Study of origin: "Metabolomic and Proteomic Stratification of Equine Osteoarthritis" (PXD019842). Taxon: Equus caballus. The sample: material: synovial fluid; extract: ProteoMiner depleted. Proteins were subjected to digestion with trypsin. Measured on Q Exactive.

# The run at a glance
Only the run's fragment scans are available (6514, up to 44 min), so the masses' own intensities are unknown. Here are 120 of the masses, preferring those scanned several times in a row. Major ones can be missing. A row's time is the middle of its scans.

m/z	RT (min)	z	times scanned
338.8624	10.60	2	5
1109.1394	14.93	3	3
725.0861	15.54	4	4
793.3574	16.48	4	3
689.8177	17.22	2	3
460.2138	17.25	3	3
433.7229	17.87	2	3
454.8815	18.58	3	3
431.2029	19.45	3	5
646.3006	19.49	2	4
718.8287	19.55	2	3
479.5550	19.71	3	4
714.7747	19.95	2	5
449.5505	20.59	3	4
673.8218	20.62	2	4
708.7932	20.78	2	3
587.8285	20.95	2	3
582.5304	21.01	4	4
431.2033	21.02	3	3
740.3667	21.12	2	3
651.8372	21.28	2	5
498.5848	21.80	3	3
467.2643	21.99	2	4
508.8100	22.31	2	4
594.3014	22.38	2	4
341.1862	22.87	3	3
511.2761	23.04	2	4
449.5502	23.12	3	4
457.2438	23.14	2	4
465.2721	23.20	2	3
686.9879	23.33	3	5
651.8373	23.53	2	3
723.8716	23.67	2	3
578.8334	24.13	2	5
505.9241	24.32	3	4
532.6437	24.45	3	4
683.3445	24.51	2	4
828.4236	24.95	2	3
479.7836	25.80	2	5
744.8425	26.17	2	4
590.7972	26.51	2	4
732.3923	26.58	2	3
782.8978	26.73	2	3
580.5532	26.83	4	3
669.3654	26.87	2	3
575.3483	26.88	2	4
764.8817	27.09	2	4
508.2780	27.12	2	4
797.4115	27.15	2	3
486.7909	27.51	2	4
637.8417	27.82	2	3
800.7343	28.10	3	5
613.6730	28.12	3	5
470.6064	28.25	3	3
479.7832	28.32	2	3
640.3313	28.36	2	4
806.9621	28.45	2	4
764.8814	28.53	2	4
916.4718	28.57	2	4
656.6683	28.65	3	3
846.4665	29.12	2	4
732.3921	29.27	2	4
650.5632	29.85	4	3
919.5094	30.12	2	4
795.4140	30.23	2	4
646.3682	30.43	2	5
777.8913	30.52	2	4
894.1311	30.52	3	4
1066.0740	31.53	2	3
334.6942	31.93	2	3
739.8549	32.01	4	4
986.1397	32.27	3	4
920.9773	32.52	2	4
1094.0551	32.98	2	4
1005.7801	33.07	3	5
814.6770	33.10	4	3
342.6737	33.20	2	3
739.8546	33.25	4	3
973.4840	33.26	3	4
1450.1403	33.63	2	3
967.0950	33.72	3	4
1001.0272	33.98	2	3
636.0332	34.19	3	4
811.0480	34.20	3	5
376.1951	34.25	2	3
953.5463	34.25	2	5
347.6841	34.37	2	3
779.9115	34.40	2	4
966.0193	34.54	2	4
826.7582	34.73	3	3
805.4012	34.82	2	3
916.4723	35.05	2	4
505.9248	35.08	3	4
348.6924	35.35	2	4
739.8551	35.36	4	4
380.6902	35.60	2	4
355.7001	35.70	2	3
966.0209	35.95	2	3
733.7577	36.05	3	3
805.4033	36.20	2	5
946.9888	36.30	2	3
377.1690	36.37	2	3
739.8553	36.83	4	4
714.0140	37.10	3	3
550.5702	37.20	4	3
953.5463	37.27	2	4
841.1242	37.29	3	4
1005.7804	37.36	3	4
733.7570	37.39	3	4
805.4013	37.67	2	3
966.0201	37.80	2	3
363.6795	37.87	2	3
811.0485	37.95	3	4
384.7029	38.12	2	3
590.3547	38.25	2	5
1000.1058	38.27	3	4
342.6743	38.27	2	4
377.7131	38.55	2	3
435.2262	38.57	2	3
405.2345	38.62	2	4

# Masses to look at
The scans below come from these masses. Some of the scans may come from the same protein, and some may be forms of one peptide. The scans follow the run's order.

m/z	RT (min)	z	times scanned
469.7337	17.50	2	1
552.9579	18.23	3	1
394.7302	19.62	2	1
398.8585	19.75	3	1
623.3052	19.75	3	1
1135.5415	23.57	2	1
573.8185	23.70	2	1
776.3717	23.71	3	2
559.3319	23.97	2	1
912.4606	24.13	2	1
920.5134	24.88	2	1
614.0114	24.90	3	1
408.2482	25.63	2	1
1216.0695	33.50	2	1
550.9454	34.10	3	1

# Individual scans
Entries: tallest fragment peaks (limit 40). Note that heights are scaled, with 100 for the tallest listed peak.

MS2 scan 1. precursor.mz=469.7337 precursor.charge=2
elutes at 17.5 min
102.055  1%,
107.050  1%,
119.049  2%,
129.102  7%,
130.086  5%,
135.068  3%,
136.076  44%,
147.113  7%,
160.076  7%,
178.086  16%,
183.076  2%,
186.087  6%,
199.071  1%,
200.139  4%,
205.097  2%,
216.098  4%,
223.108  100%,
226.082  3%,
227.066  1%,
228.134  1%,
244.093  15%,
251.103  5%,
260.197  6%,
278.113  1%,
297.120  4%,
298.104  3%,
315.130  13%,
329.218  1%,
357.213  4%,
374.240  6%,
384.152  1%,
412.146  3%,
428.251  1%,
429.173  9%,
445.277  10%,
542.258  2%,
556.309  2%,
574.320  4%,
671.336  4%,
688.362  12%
Fragment assignments: imm. E 102.055, y1-H2O 129.102, y1-NH3 130.086, imm. Y 136.076, y1 147.113, int(AN) 186.087, int(NI-CO) 200.139, int(NE-CO) 216.098, a2 223.108, int(NE-H2O) 226.082, int(NI) 228.134, int(NE) 244.093, b2 251.103, y2 260.197, int(YN) 278.113, int(NEA-H2O) 297.120, int(NEA) 315.130, y3-NH3 357.213, y3 374.240, y4-NH3 428.251, int(NEAN) 429.173, y4 445.277, y5-H2O 556.309, y5 574.320, y6-NH3 671.336, y6 688.362
Proposed peptide: SYNEANIK - 99%

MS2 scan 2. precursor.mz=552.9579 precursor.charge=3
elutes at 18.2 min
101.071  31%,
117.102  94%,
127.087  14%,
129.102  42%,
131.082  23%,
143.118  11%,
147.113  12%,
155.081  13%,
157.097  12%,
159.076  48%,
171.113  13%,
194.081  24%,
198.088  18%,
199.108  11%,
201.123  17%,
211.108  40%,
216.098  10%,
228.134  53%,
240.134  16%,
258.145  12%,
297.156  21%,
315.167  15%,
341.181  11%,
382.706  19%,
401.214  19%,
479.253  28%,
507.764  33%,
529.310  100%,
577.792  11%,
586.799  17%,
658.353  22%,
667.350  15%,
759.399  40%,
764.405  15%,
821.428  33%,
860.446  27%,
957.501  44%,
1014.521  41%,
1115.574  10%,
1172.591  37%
Fragment assignments: imm. Q 101.071, int(GP-CO) 127.087, y1-H2O 129.102, int(SA-CO) 131.082, int(AV-CO) 143.118, y1 147.113, int(GP) 155.081, int(VG) 157.097, int(SA) 159.076, int(AV) 171.113, int(QS-H2O) 198.088, int(PT) 199.108, b2-NH3 211.108, int(QS) 216.098, b2 228.134, y2-H2O 258.145, b3-H2O 297.156, b3 315.167, y8(2+) 479.253, y9(2+) 507.764, y4 529.310, y11-H2O(2+) 577.792, y11(2+) 586.799, y5 658.353, y6 759.399, y7 860.446, y8 957.501, y9 1014.521, y10 1115.574, y11 1172.591
Proposed peptide: VQSAVGTGPTTEPREK - 99%

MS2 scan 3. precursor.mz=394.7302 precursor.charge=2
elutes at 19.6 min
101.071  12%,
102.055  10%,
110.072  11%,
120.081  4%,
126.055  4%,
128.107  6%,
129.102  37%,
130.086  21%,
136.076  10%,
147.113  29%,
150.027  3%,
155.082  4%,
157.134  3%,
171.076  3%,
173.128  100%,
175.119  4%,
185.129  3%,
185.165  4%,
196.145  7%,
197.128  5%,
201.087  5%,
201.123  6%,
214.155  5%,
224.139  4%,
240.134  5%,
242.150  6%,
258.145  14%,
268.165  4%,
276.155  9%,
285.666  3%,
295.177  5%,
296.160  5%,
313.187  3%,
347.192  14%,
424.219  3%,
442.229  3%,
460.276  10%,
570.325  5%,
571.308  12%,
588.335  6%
Fragment assignments: imm. Q 101.071, imm. E 102.055, y1-H2O 129.102, y1-NH3 130.086, y1 147.113, int(LA-CO) 157.134, a2 173.128, int(LA) 185.129, int(AE) 201.087, b2 201.123, int(LQ-CO) 214.155, int(LQ) 242.150, y2-H2O 258.145, y2 276.155, y5-H2O(2+) 285.666, int(QLA) 313.187, y3 347.192, int(QLAE) 442.229, y4 460.276, y5-H2O 570.325, y5-NH3 571.308, y5 588.335
Proposed peptide: SLQLAEK - 99%

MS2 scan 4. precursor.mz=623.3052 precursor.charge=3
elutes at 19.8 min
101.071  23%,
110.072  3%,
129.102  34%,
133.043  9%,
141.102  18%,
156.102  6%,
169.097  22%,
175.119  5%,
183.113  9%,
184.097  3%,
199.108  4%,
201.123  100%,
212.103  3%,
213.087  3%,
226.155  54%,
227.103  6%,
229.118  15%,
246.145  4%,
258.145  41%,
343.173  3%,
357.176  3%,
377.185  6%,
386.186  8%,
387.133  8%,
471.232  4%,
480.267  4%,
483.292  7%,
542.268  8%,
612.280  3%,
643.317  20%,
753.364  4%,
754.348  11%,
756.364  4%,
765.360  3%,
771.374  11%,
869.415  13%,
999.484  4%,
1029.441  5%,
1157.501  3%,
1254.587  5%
Fragment assignments: imm. Q 101.071, imm. C(cam) 133.043, int(PA-CO) 141.102, int(PA) 169.097, int(PE-CO) 199.108, a2 201.123, int(DP) 213.087, int(PK) 226.155, int(PE) 227.103, b2 229.118, y3 258.145, int(RAD) 343.173, b3 357.176, int(C(+57.02)PK) 386.186, int(PEC(+57.02)) 387.133, int(QRAD) 471.232, y5 483.292, int(PEC(+57.02)PK) 612.280, y6 643.317, y7-H2O 754.348, y14(2+) 756.364, y8 869.415, b9 999.484
Proposed peptide: DLQTAQRADPEC(+57.02)PKPAA - 90%

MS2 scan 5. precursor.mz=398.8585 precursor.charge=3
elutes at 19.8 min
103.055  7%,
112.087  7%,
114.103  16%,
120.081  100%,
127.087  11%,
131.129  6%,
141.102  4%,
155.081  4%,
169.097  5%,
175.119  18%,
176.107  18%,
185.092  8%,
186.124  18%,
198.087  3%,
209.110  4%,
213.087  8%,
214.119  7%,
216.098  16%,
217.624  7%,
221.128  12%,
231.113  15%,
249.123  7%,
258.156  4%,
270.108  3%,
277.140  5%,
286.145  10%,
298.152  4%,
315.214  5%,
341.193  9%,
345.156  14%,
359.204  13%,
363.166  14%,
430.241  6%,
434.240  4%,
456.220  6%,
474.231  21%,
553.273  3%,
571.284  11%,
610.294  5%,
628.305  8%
Fragment assignments: b4(2+) 231.113, y5-H2O(2+) 277.140, y5(2+) 286.145, b6(2+) 363.166, y5-H2O 553.273, y5 571.284
Proposed peptide: KTC(+57.02)AYTNHTV - 40%; or anything else - 60%

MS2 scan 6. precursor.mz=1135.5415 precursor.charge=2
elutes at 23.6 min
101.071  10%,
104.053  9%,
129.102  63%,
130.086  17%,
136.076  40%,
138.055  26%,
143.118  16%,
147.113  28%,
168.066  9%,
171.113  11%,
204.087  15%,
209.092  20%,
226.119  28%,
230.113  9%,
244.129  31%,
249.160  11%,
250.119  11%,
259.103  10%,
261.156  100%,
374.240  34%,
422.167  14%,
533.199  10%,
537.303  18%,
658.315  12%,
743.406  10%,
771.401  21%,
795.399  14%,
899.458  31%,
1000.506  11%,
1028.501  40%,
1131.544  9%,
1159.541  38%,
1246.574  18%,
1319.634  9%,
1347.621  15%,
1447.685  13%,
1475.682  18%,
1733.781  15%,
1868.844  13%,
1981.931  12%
Fragment assignments: imm. Q 101.071, imm. M 104.053, y1-H2O 129.102, y1-NH3 130.086, imm. Y 136.076, a2 143.118, y1 147.113, b2 171.113, int(TQ) 230.113, y2-NH3 244.129, int(GSN) 259.103, y2 261.156, y3 374.240, int(GSNY) 422.167, y4 537.303, b6 658.315, a7 743.406, b7 771.401, y7 795.399, b8 899.458, a9 1000.506, b9 1028.501, a10 1131.544, b10 1159.541, b11 1246.574, a12 1319.634, b12 1347.621, a13 1447.685, b13 1475.682, b16 1733.781
Proposed peptide: AVSDRELQEMSTQGSNYINK - 99%

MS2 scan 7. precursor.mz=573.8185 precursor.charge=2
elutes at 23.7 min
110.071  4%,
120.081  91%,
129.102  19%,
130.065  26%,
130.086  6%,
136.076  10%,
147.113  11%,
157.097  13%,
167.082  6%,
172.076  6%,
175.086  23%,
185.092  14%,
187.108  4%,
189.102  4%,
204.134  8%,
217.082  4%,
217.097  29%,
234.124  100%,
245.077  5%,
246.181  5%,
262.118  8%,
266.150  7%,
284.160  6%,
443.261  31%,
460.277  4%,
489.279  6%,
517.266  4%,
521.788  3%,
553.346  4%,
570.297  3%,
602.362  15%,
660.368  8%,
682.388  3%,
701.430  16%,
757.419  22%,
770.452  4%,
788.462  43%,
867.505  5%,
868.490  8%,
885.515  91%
Fragment assignments: imm. F 120.081, y1-H2O 129.102, y1-NH3 130.086, y1 147.113, int(PS-CO) 157.097, int(PS-H2O) 167.082, int(PS) 185.092, y2-NH3 187.108, y2 204.134, a2 234.124, b2 262.118, int(PSV-H2O) 266.150, int(PSV) 284.160, y8(2+) 443.261, y4 489.279, int(PSVLR) 553.346, y5 602.362, int(PSVLRE) 682.388, y6 701.430, y7-H2O 770.452, y7 788.462, y8-H2O 867.505, y8-NH3 868.490, y8 885.515
Proposed peptide: NFPSVLREGK - 99%

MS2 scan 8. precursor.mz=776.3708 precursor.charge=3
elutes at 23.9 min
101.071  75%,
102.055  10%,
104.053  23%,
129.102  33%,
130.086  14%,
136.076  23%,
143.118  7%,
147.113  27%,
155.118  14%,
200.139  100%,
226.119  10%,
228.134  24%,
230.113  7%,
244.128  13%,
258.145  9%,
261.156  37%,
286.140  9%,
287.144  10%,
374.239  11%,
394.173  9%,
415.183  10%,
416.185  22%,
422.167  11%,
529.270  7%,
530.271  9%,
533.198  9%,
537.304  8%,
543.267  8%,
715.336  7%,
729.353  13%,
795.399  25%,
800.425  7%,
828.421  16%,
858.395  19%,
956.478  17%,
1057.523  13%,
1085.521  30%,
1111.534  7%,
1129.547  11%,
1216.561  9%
Against scan 6, this peptide measures about 57.02 Da heavier. Recurring here: scan 6's y1, y2, y3, y4 and y7. Shifted by that mass: scan 6's b2 to 228.134, b6 to 715.336, b7 to 828.421, b8 to 956.478, b9 to 1085.521.
Fragment assignments: a1 101.071, imm. E 102.055, imm. M 104.053, y1-H2O 129.102, y1-NH3 130.086, imm. Y 136.076, y1 147.113, a2 200.139, b2 228.134, int(TQ) 230.113, y2-NH3 244.128, y2 261.156, y3 374.239, int(GSNY) 422.167, y4 537.304, b9(2+) 543.267, b6 715.336, y7 795.399, a7 800.425, b7 828.421, b8 956.478, a9 1057.523, b9 1085.521, y10 1111.534, b10 1216.561
Proposed peptide: (+57.02)-AVSDRELQEMSTQGSNYINK - 65%; or AVSDRE(+57.02)LQEMSTQGSNYINK - 5%; or anything else - 30%

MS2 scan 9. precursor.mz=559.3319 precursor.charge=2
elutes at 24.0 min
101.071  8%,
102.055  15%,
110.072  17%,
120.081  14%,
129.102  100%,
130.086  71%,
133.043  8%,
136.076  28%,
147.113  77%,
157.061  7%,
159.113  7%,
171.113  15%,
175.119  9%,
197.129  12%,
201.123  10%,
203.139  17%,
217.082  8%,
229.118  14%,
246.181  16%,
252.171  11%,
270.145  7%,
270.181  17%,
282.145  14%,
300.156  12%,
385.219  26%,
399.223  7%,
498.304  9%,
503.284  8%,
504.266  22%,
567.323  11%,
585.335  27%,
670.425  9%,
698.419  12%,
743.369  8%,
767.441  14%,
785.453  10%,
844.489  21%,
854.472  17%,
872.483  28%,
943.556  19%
Fragment assignments: y1-H2O 129.102, y1-NH3 130.086, y1 147.113, int(IS) 201.123, int(ID) 229.118, y2 246.181, b3 385.219, b4 498.304, b5-H2O 567.323, b5 585.335, a6 670.425, b6 698.419, b7-H2O 767.441, b7 785.453, a8 844.489, b8-H2O 854.472, b8 872.483
Proposed peptide: RIDISLSSVK - 99%

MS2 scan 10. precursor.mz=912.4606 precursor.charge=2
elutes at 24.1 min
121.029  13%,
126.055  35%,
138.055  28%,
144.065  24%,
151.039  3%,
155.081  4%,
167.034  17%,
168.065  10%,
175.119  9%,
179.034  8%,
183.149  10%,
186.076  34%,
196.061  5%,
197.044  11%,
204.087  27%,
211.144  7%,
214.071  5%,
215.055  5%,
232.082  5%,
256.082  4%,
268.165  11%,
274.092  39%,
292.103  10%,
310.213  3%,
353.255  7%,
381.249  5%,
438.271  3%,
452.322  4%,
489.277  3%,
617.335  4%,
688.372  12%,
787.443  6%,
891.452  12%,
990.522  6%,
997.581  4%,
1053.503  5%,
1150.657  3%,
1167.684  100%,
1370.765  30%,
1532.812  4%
Fragment assignments: oxonium HexNAc fragment 138.055, oxonium HexNAc fragment 144.065, int(GP) 155.081, oxonium HexNAc-2H2O 168.065, y1 175.119, int(PL-CO) 183.149, oxonium HexNAc-H2O 186.076, oxonium HexNAc 204.087, int(PL) 211.144, b3 268.165, oxonium NeuAc-H2O 274.092, oxonium NeuAc 292.103, int(PLV) 310.213, a4 353.255, b4 381.249, y5 489.277, y6 617.335, y7 688.372, y8 787.443, y10 997.581, Y0 1167.684, Y1 1370.765
Proposed peptide: LGPLVAQAAT(+656.23)AR - 90%

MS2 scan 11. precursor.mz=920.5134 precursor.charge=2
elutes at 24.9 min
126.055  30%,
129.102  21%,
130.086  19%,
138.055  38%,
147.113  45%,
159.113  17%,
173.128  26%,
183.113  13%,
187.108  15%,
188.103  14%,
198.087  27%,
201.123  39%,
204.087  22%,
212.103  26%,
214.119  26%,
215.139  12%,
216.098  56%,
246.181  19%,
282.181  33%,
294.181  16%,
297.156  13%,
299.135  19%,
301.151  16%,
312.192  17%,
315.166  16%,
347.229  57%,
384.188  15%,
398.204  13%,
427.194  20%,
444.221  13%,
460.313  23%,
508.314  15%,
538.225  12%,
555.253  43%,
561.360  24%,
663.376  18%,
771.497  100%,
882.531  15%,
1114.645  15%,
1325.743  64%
Fragment assignments: y1-H2O 129.102, y1-NH3 130.086, y1 147.113, int(SV-CO) 159.113, a2 173.128, b2-H2O 183.113, int(SV) 187.108, int(NT-CO) 188.103, int(NT-H2O) 198.087, b2 201.123, int(PN) 212.103, int(VN) 214.119, int(LT) 215.139, int(NT) 216.098, y2 246.181, b3-H2O 282.181, int(PLT-H2O) 294.181, int(VNT-H2O) 297.156, int(PNS) 299.135, int(SVN) 301.151, int(PLT) 312.192, int(VNT) 315.166, y3 347.229, int(NTPN) 427.194, y4 460.313, int(PNSQQ) 555.253, y5 561.360, y12(2+) 663.376, y7 771.497, y8-NH3 882.531, y10 1114.645, y12 1325.743
Proposed peptide: LSVNTPNSQQPLTITVK - 99%

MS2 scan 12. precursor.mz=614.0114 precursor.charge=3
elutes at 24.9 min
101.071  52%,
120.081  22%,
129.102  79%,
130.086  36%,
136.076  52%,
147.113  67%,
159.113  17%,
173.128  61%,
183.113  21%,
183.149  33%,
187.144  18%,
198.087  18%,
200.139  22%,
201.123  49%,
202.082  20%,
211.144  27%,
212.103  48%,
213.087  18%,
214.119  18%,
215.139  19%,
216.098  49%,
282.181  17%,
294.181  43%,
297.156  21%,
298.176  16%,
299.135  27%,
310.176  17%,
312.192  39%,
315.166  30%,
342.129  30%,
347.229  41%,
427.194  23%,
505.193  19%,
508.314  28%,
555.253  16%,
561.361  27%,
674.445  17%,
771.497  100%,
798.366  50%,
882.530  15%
Same neutral mass as scan 11, at another charge and at about the same time. Shared peaks include that scan's b2, y1, y3, y5 and y7.
Fragment assignments: imm. Q 101.071, y1-H2O 129.102, y1-NH3 130.086, y1 147.113, a2 173.128, b2-H2O 183.113, b2 201.123, b3-H2O 282.181, int(PLT-H2O) 294.181, int(VNT-H2O) 297.156, int(PNS) 299.135, int(PLT) 312.192, int(VNT) 315.166, y3 347.229, int(NTPN) 427.194, int(PNSQQ) 555.253, y5 561.361, y6 674.445, y7 771.497, y8-NH3 882.530
Proposed peptide: LSVNTPNSQQPLTITVK - 90%

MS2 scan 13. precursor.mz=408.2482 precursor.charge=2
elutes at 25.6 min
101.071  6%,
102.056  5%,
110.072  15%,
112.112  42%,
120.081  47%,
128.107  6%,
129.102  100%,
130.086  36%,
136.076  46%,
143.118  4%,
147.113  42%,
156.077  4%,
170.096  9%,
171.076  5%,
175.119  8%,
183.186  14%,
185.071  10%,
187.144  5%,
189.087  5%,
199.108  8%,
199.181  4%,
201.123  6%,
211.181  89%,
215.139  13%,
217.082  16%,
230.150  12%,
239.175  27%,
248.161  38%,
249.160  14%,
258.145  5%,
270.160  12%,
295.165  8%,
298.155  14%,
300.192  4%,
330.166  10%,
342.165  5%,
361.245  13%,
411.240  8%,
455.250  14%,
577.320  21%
Fragment assignments: a1 112.112, y1-H2O 129.102, y1-NH3 130.086, y1 147.113, int(LT-CO) 187.144, int(TD-CO) 189.087, int(VT) 201.123, a2 211.181, int(LT) 215.139, int(TD) 217.082, y2-H2O 230.150, b2 239.175, y2 248.161, int(TDL) 330.166, y3 361.245, b4 455.250, y5 577.320
Proposed peptide: (+26.02)-IVTDLTK - 70%; or (+26.02)-LVTDLTK - 20%

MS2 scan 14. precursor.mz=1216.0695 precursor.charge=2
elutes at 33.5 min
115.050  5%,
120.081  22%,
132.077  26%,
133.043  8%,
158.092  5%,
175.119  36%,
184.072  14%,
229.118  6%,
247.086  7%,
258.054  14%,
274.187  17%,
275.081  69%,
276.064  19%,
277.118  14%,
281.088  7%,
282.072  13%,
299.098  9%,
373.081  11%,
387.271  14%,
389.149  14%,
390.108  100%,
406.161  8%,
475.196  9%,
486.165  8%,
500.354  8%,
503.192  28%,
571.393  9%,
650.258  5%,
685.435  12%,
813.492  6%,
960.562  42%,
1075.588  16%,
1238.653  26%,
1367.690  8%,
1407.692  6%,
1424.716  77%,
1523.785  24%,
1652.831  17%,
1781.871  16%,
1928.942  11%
Fragment assignments: imm. F 120.081, imm. C(cam) 133.043, y1-NH3 158.092, y1 175.119, int(DL) 229.118, a2 247.086, b2-NH3 258.054, y2 274.187, b2 275.081, int(C(+57.02)D) 276.064, int(FE) 277.118, b3-NH3 373.081, y3 387.271, int(C(+57.02)DL) 389.149, b3 390.108, int(FEE) 406.161, a4 475.196, b4-NH3 486.165, y4 500.354, b4 503.192, y5 571.393, b5 650.258, y6 685.435, y7 813.492, y8 960.562, y9 1075.588, y10 1238.653, y11 1367.690, y12-NH3 1407.692, y12 1424.716, y13 1523.785, y14 1652.831, y15 1781.871, y16 1928.942
Proposed peptide: NC(+57.02)DLFEEVGEYDFQNALIVR - 99%

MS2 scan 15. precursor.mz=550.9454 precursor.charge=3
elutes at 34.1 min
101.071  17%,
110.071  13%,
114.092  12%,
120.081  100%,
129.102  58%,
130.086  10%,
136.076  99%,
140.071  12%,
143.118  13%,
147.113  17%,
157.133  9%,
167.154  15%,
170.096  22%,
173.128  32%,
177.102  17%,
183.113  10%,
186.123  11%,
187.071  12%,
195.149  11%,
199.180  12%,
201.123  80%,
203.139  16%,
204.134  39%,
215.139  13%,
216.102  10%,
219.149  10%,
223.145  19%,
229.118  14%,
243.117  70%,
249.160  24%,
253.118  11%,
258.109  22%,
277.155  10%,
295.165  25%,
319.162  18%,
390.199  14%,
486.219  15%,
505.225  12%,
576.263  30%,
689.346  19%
Fragment assignments: imm. Q 101.071, y1-H2O 129.102, y1-NH3 130.086, imm. Y 136.076, y1 147.113, y2-H2O 186.123, a2 201.123, y2 204.134, b2 229.118, y5(2+) 253.118, int(ADA) 258.109, y3 319.162, y4 390.199, b4 486.219, y5 505.225, y6 576.263, y7 689.346
Proposed peptide: DIQEYLSILADADGK - 99%

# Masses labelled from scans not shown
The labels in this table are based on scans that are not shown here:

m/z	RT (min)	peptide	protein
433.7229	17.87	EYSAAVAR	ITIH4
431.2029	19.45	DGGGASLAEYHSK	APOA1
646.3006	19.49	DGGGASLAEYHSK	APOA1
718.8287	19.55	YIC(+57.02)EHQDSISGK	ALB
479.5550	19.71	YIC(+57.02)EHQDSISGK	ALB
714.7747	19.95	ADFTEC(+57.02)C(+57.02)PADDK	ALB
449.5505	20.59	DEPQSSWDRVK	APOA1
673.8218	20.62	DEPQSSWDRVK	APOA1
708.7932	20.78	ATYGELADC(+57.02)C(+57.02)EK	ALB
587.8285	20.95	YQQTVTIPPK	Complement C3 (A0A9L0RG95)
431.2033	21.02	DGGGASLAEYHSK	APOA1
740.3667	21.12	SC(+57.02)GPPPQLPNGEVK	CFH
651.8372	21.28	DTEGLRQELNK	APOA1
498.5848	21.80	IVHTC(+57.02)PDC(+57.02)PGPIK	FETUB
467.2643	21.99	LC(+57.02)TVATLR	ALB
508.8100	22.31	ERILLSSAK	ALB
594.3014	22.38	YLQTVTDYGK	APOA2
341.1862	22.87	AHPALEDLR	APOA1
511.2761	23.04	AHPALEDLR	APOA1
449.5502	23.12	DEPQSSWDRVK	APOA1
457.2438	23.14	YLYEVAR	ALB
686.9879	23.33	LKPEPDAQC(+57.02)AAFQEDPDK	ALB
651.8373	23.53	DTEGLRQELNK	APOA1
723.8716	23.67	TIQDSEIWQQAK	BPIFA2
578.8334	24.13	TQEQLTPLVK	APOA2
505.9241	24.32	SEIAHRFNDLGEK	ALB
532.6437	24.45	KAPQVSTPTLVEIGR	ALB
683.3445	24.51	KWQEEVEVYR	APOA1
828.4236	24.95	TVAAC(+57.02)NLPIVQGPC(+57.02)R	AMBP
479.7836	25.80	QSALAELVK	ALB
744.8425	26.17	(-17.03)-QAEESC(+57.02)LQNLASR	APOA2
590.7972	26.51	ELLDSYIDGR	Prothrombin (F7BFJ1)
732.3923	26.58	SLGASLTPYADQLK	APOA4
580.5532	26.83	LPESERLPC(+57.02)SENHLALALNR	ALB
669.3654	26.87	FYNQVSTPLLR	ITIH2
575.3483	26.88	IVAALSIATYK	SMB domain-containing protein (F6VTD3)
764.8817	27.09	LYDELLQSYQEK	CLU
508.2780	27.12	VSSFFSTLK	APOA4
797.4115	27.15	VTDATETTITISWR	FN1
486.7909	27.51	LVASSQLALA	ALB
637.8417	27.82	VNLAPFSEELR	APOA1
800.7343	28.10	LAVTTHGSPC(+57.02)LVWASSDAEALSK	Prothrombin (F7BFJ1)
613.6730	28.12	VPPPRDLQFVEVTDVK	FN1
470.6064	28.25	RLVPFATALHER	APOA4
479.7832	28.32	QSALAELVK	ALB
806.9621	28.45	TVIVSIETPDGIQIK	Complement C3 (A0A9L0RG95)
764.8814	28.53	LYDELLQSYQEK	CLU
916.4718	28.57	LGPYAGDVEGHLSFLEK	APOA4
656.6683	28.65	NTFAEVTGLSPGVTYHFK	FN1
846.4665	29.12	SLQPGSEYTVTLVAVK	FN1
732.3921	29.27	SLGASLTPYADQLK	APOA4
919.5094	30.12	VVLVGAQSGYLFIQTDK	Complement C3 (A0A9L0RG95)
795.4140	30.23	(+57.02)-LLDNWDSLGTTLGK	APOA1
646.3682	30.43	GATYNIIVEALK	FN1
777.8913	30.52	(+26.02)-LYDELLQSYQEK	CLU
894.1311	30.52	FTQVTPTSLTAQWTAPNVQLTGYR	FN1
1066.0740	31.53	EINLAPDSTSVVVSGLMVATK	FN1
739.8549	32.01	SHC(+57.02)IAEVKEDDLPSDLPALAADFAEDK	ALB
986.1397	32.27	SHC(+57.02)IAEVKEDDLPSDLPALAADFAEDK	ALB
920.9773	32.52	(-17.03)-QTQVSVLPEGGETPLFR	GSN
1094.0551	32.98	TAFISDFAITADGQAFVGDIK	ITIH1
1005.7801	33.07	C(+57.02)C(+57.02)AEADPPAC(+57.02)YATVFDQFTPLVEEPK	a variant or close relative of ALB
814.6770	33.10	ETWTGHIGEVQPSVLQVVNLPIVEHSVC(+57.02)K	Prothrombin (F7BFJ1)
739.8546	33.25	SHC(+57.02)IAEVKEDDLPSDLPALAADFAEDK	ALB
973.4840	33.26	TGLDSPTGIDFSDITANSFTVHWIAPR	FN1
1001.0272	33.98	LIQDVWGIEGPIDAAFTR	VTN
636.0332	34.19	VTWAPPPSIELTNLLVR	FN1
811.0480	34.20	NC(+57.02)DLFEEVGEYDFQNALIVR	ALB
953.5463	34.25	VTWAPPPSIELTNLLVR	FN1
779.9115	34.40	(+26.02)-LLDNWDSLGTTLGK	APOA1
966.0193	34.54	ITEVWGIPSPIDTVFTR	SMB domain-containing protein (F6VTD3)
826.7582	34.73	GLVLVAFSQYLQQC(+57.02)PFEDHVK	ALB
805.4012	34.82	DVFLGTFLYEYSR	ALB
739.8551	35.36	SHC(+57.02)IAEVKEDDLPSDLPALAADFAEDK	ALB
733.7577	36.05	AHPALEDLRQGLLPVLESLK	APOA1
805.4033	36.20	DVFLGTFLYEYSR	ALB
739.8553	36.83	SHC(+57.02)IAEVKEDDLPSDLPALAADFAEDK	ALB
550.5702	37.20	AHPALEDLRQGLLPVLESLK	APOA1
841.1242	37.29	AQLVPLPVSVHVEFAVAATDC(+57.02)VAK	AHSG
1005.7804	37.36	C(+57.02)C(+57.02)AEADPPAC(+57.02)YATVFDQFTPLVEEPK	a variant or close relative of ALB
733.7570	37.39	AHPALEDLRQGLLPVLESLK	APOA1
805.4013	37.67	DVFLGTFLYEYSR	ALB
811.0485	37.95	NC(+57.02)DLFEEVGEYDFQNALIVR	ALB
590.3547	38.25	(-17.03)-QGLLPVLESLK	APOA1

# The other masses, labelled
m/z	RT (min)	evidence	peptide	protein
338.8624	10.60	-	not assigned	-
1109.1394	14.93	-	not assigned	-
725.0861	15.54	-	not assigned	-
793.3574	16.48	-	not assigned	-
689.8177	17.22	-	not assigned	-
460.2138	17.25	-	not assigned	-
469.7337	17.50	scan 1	SYNEANIK	APOB
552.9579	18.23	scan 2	VQSAVGTGPTTEPREK	APOE
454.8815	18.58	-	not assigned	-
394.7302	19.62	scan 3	SLQLAEK	CLU
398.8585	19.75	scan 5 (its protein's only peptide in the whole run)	KTC(+57.02)AYTNHTV (only a guess)	PYGB, if the peptide is right (rests on one peptide)
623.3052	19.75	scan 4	DLQTAQRADPEC(+57.02)PKPAA	Complement C3 (A0A9L0RG95)
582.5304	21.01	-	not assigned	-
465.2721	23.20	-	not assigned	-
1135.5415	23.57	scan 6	AVSDRELQEMSTQGSNYINK	CLU
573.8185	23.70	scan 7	NFPSVLREGK	IGHM
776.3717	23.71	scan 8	(+57.02)-AVSDRELQEMSTQGSNYINK (uncertain)	CLU, if the peptide is right
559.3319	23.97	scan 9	RIDISLSSVK	LGALS3BP
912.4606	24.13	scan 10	LGPLVAQAAT(+656.23)AR	APOE
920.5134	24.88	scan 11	LSVNTPNSQQPLTITVK	a variant or close relative of Complement C3 (A0A9L0RG95)
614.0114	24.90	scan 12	LSVNTPNSQQPLTITVK	a variant or close relative of Complement C3 (A0A9L0RG95)
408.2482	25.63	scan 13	(+26.02)-IVTDLTK (I or L uncertain)	ALB
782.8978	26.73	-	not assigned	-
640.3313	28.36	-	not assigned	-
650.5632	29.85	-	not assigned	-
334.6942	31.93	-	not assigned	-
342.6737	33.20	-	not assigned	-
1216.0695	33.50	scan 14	NC(+57.02)DLFEEVGEYDFQNALIVR	ALB
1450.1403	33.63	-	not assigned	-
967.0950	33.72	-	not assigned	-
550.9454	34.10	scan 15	DIQEYLSILADADGK	APOB
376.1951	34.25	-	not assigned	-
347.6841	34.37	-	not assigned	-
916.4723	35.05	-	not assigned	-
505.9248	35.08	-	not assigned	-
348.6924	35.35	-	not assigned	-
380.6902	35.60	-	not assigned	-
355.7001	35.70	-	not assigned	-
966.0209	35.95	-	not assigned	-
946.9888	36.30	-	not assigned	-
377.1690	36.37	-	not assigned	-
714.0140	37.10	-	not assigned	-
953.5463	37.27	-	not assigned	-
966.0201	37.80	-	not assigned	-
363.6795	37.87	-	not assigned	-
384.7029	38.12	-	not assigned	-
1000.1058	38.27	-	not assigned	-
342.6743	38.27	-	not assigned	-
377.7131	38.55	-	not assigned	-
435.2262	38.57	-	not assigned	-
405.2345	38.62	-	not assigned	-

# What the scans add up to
- Scans 1 and 15: 2 peptides of Apolipoprotein B (APOB, A0A3Q2HRX3). These scans cover residues 3213-3220 and 4445-4459 of its 4562 residues.
- Scans 2 and 10: 2 peptides of Apolipoprotein E (APOE, F6VBP9). These scans cover residues 196-207 and 287-302 of its 303 residues.
- Scans 3 and 6: 2 peptides of Clusterin (CLU, Q29482). These scans cover residues 24-43 and 330-336 of its 449 residues. Scan 8 may belong here too.
- Scans 4, 11 and 12: 2 peptides of Complement C3 (C3, A0A9L0RG95) or of its close relatives.
- Scans 13 and 14: 2 peptides of Albumin (ALB, P35747). These scans cover residues 257-263 and 414-433 of its 607 residues.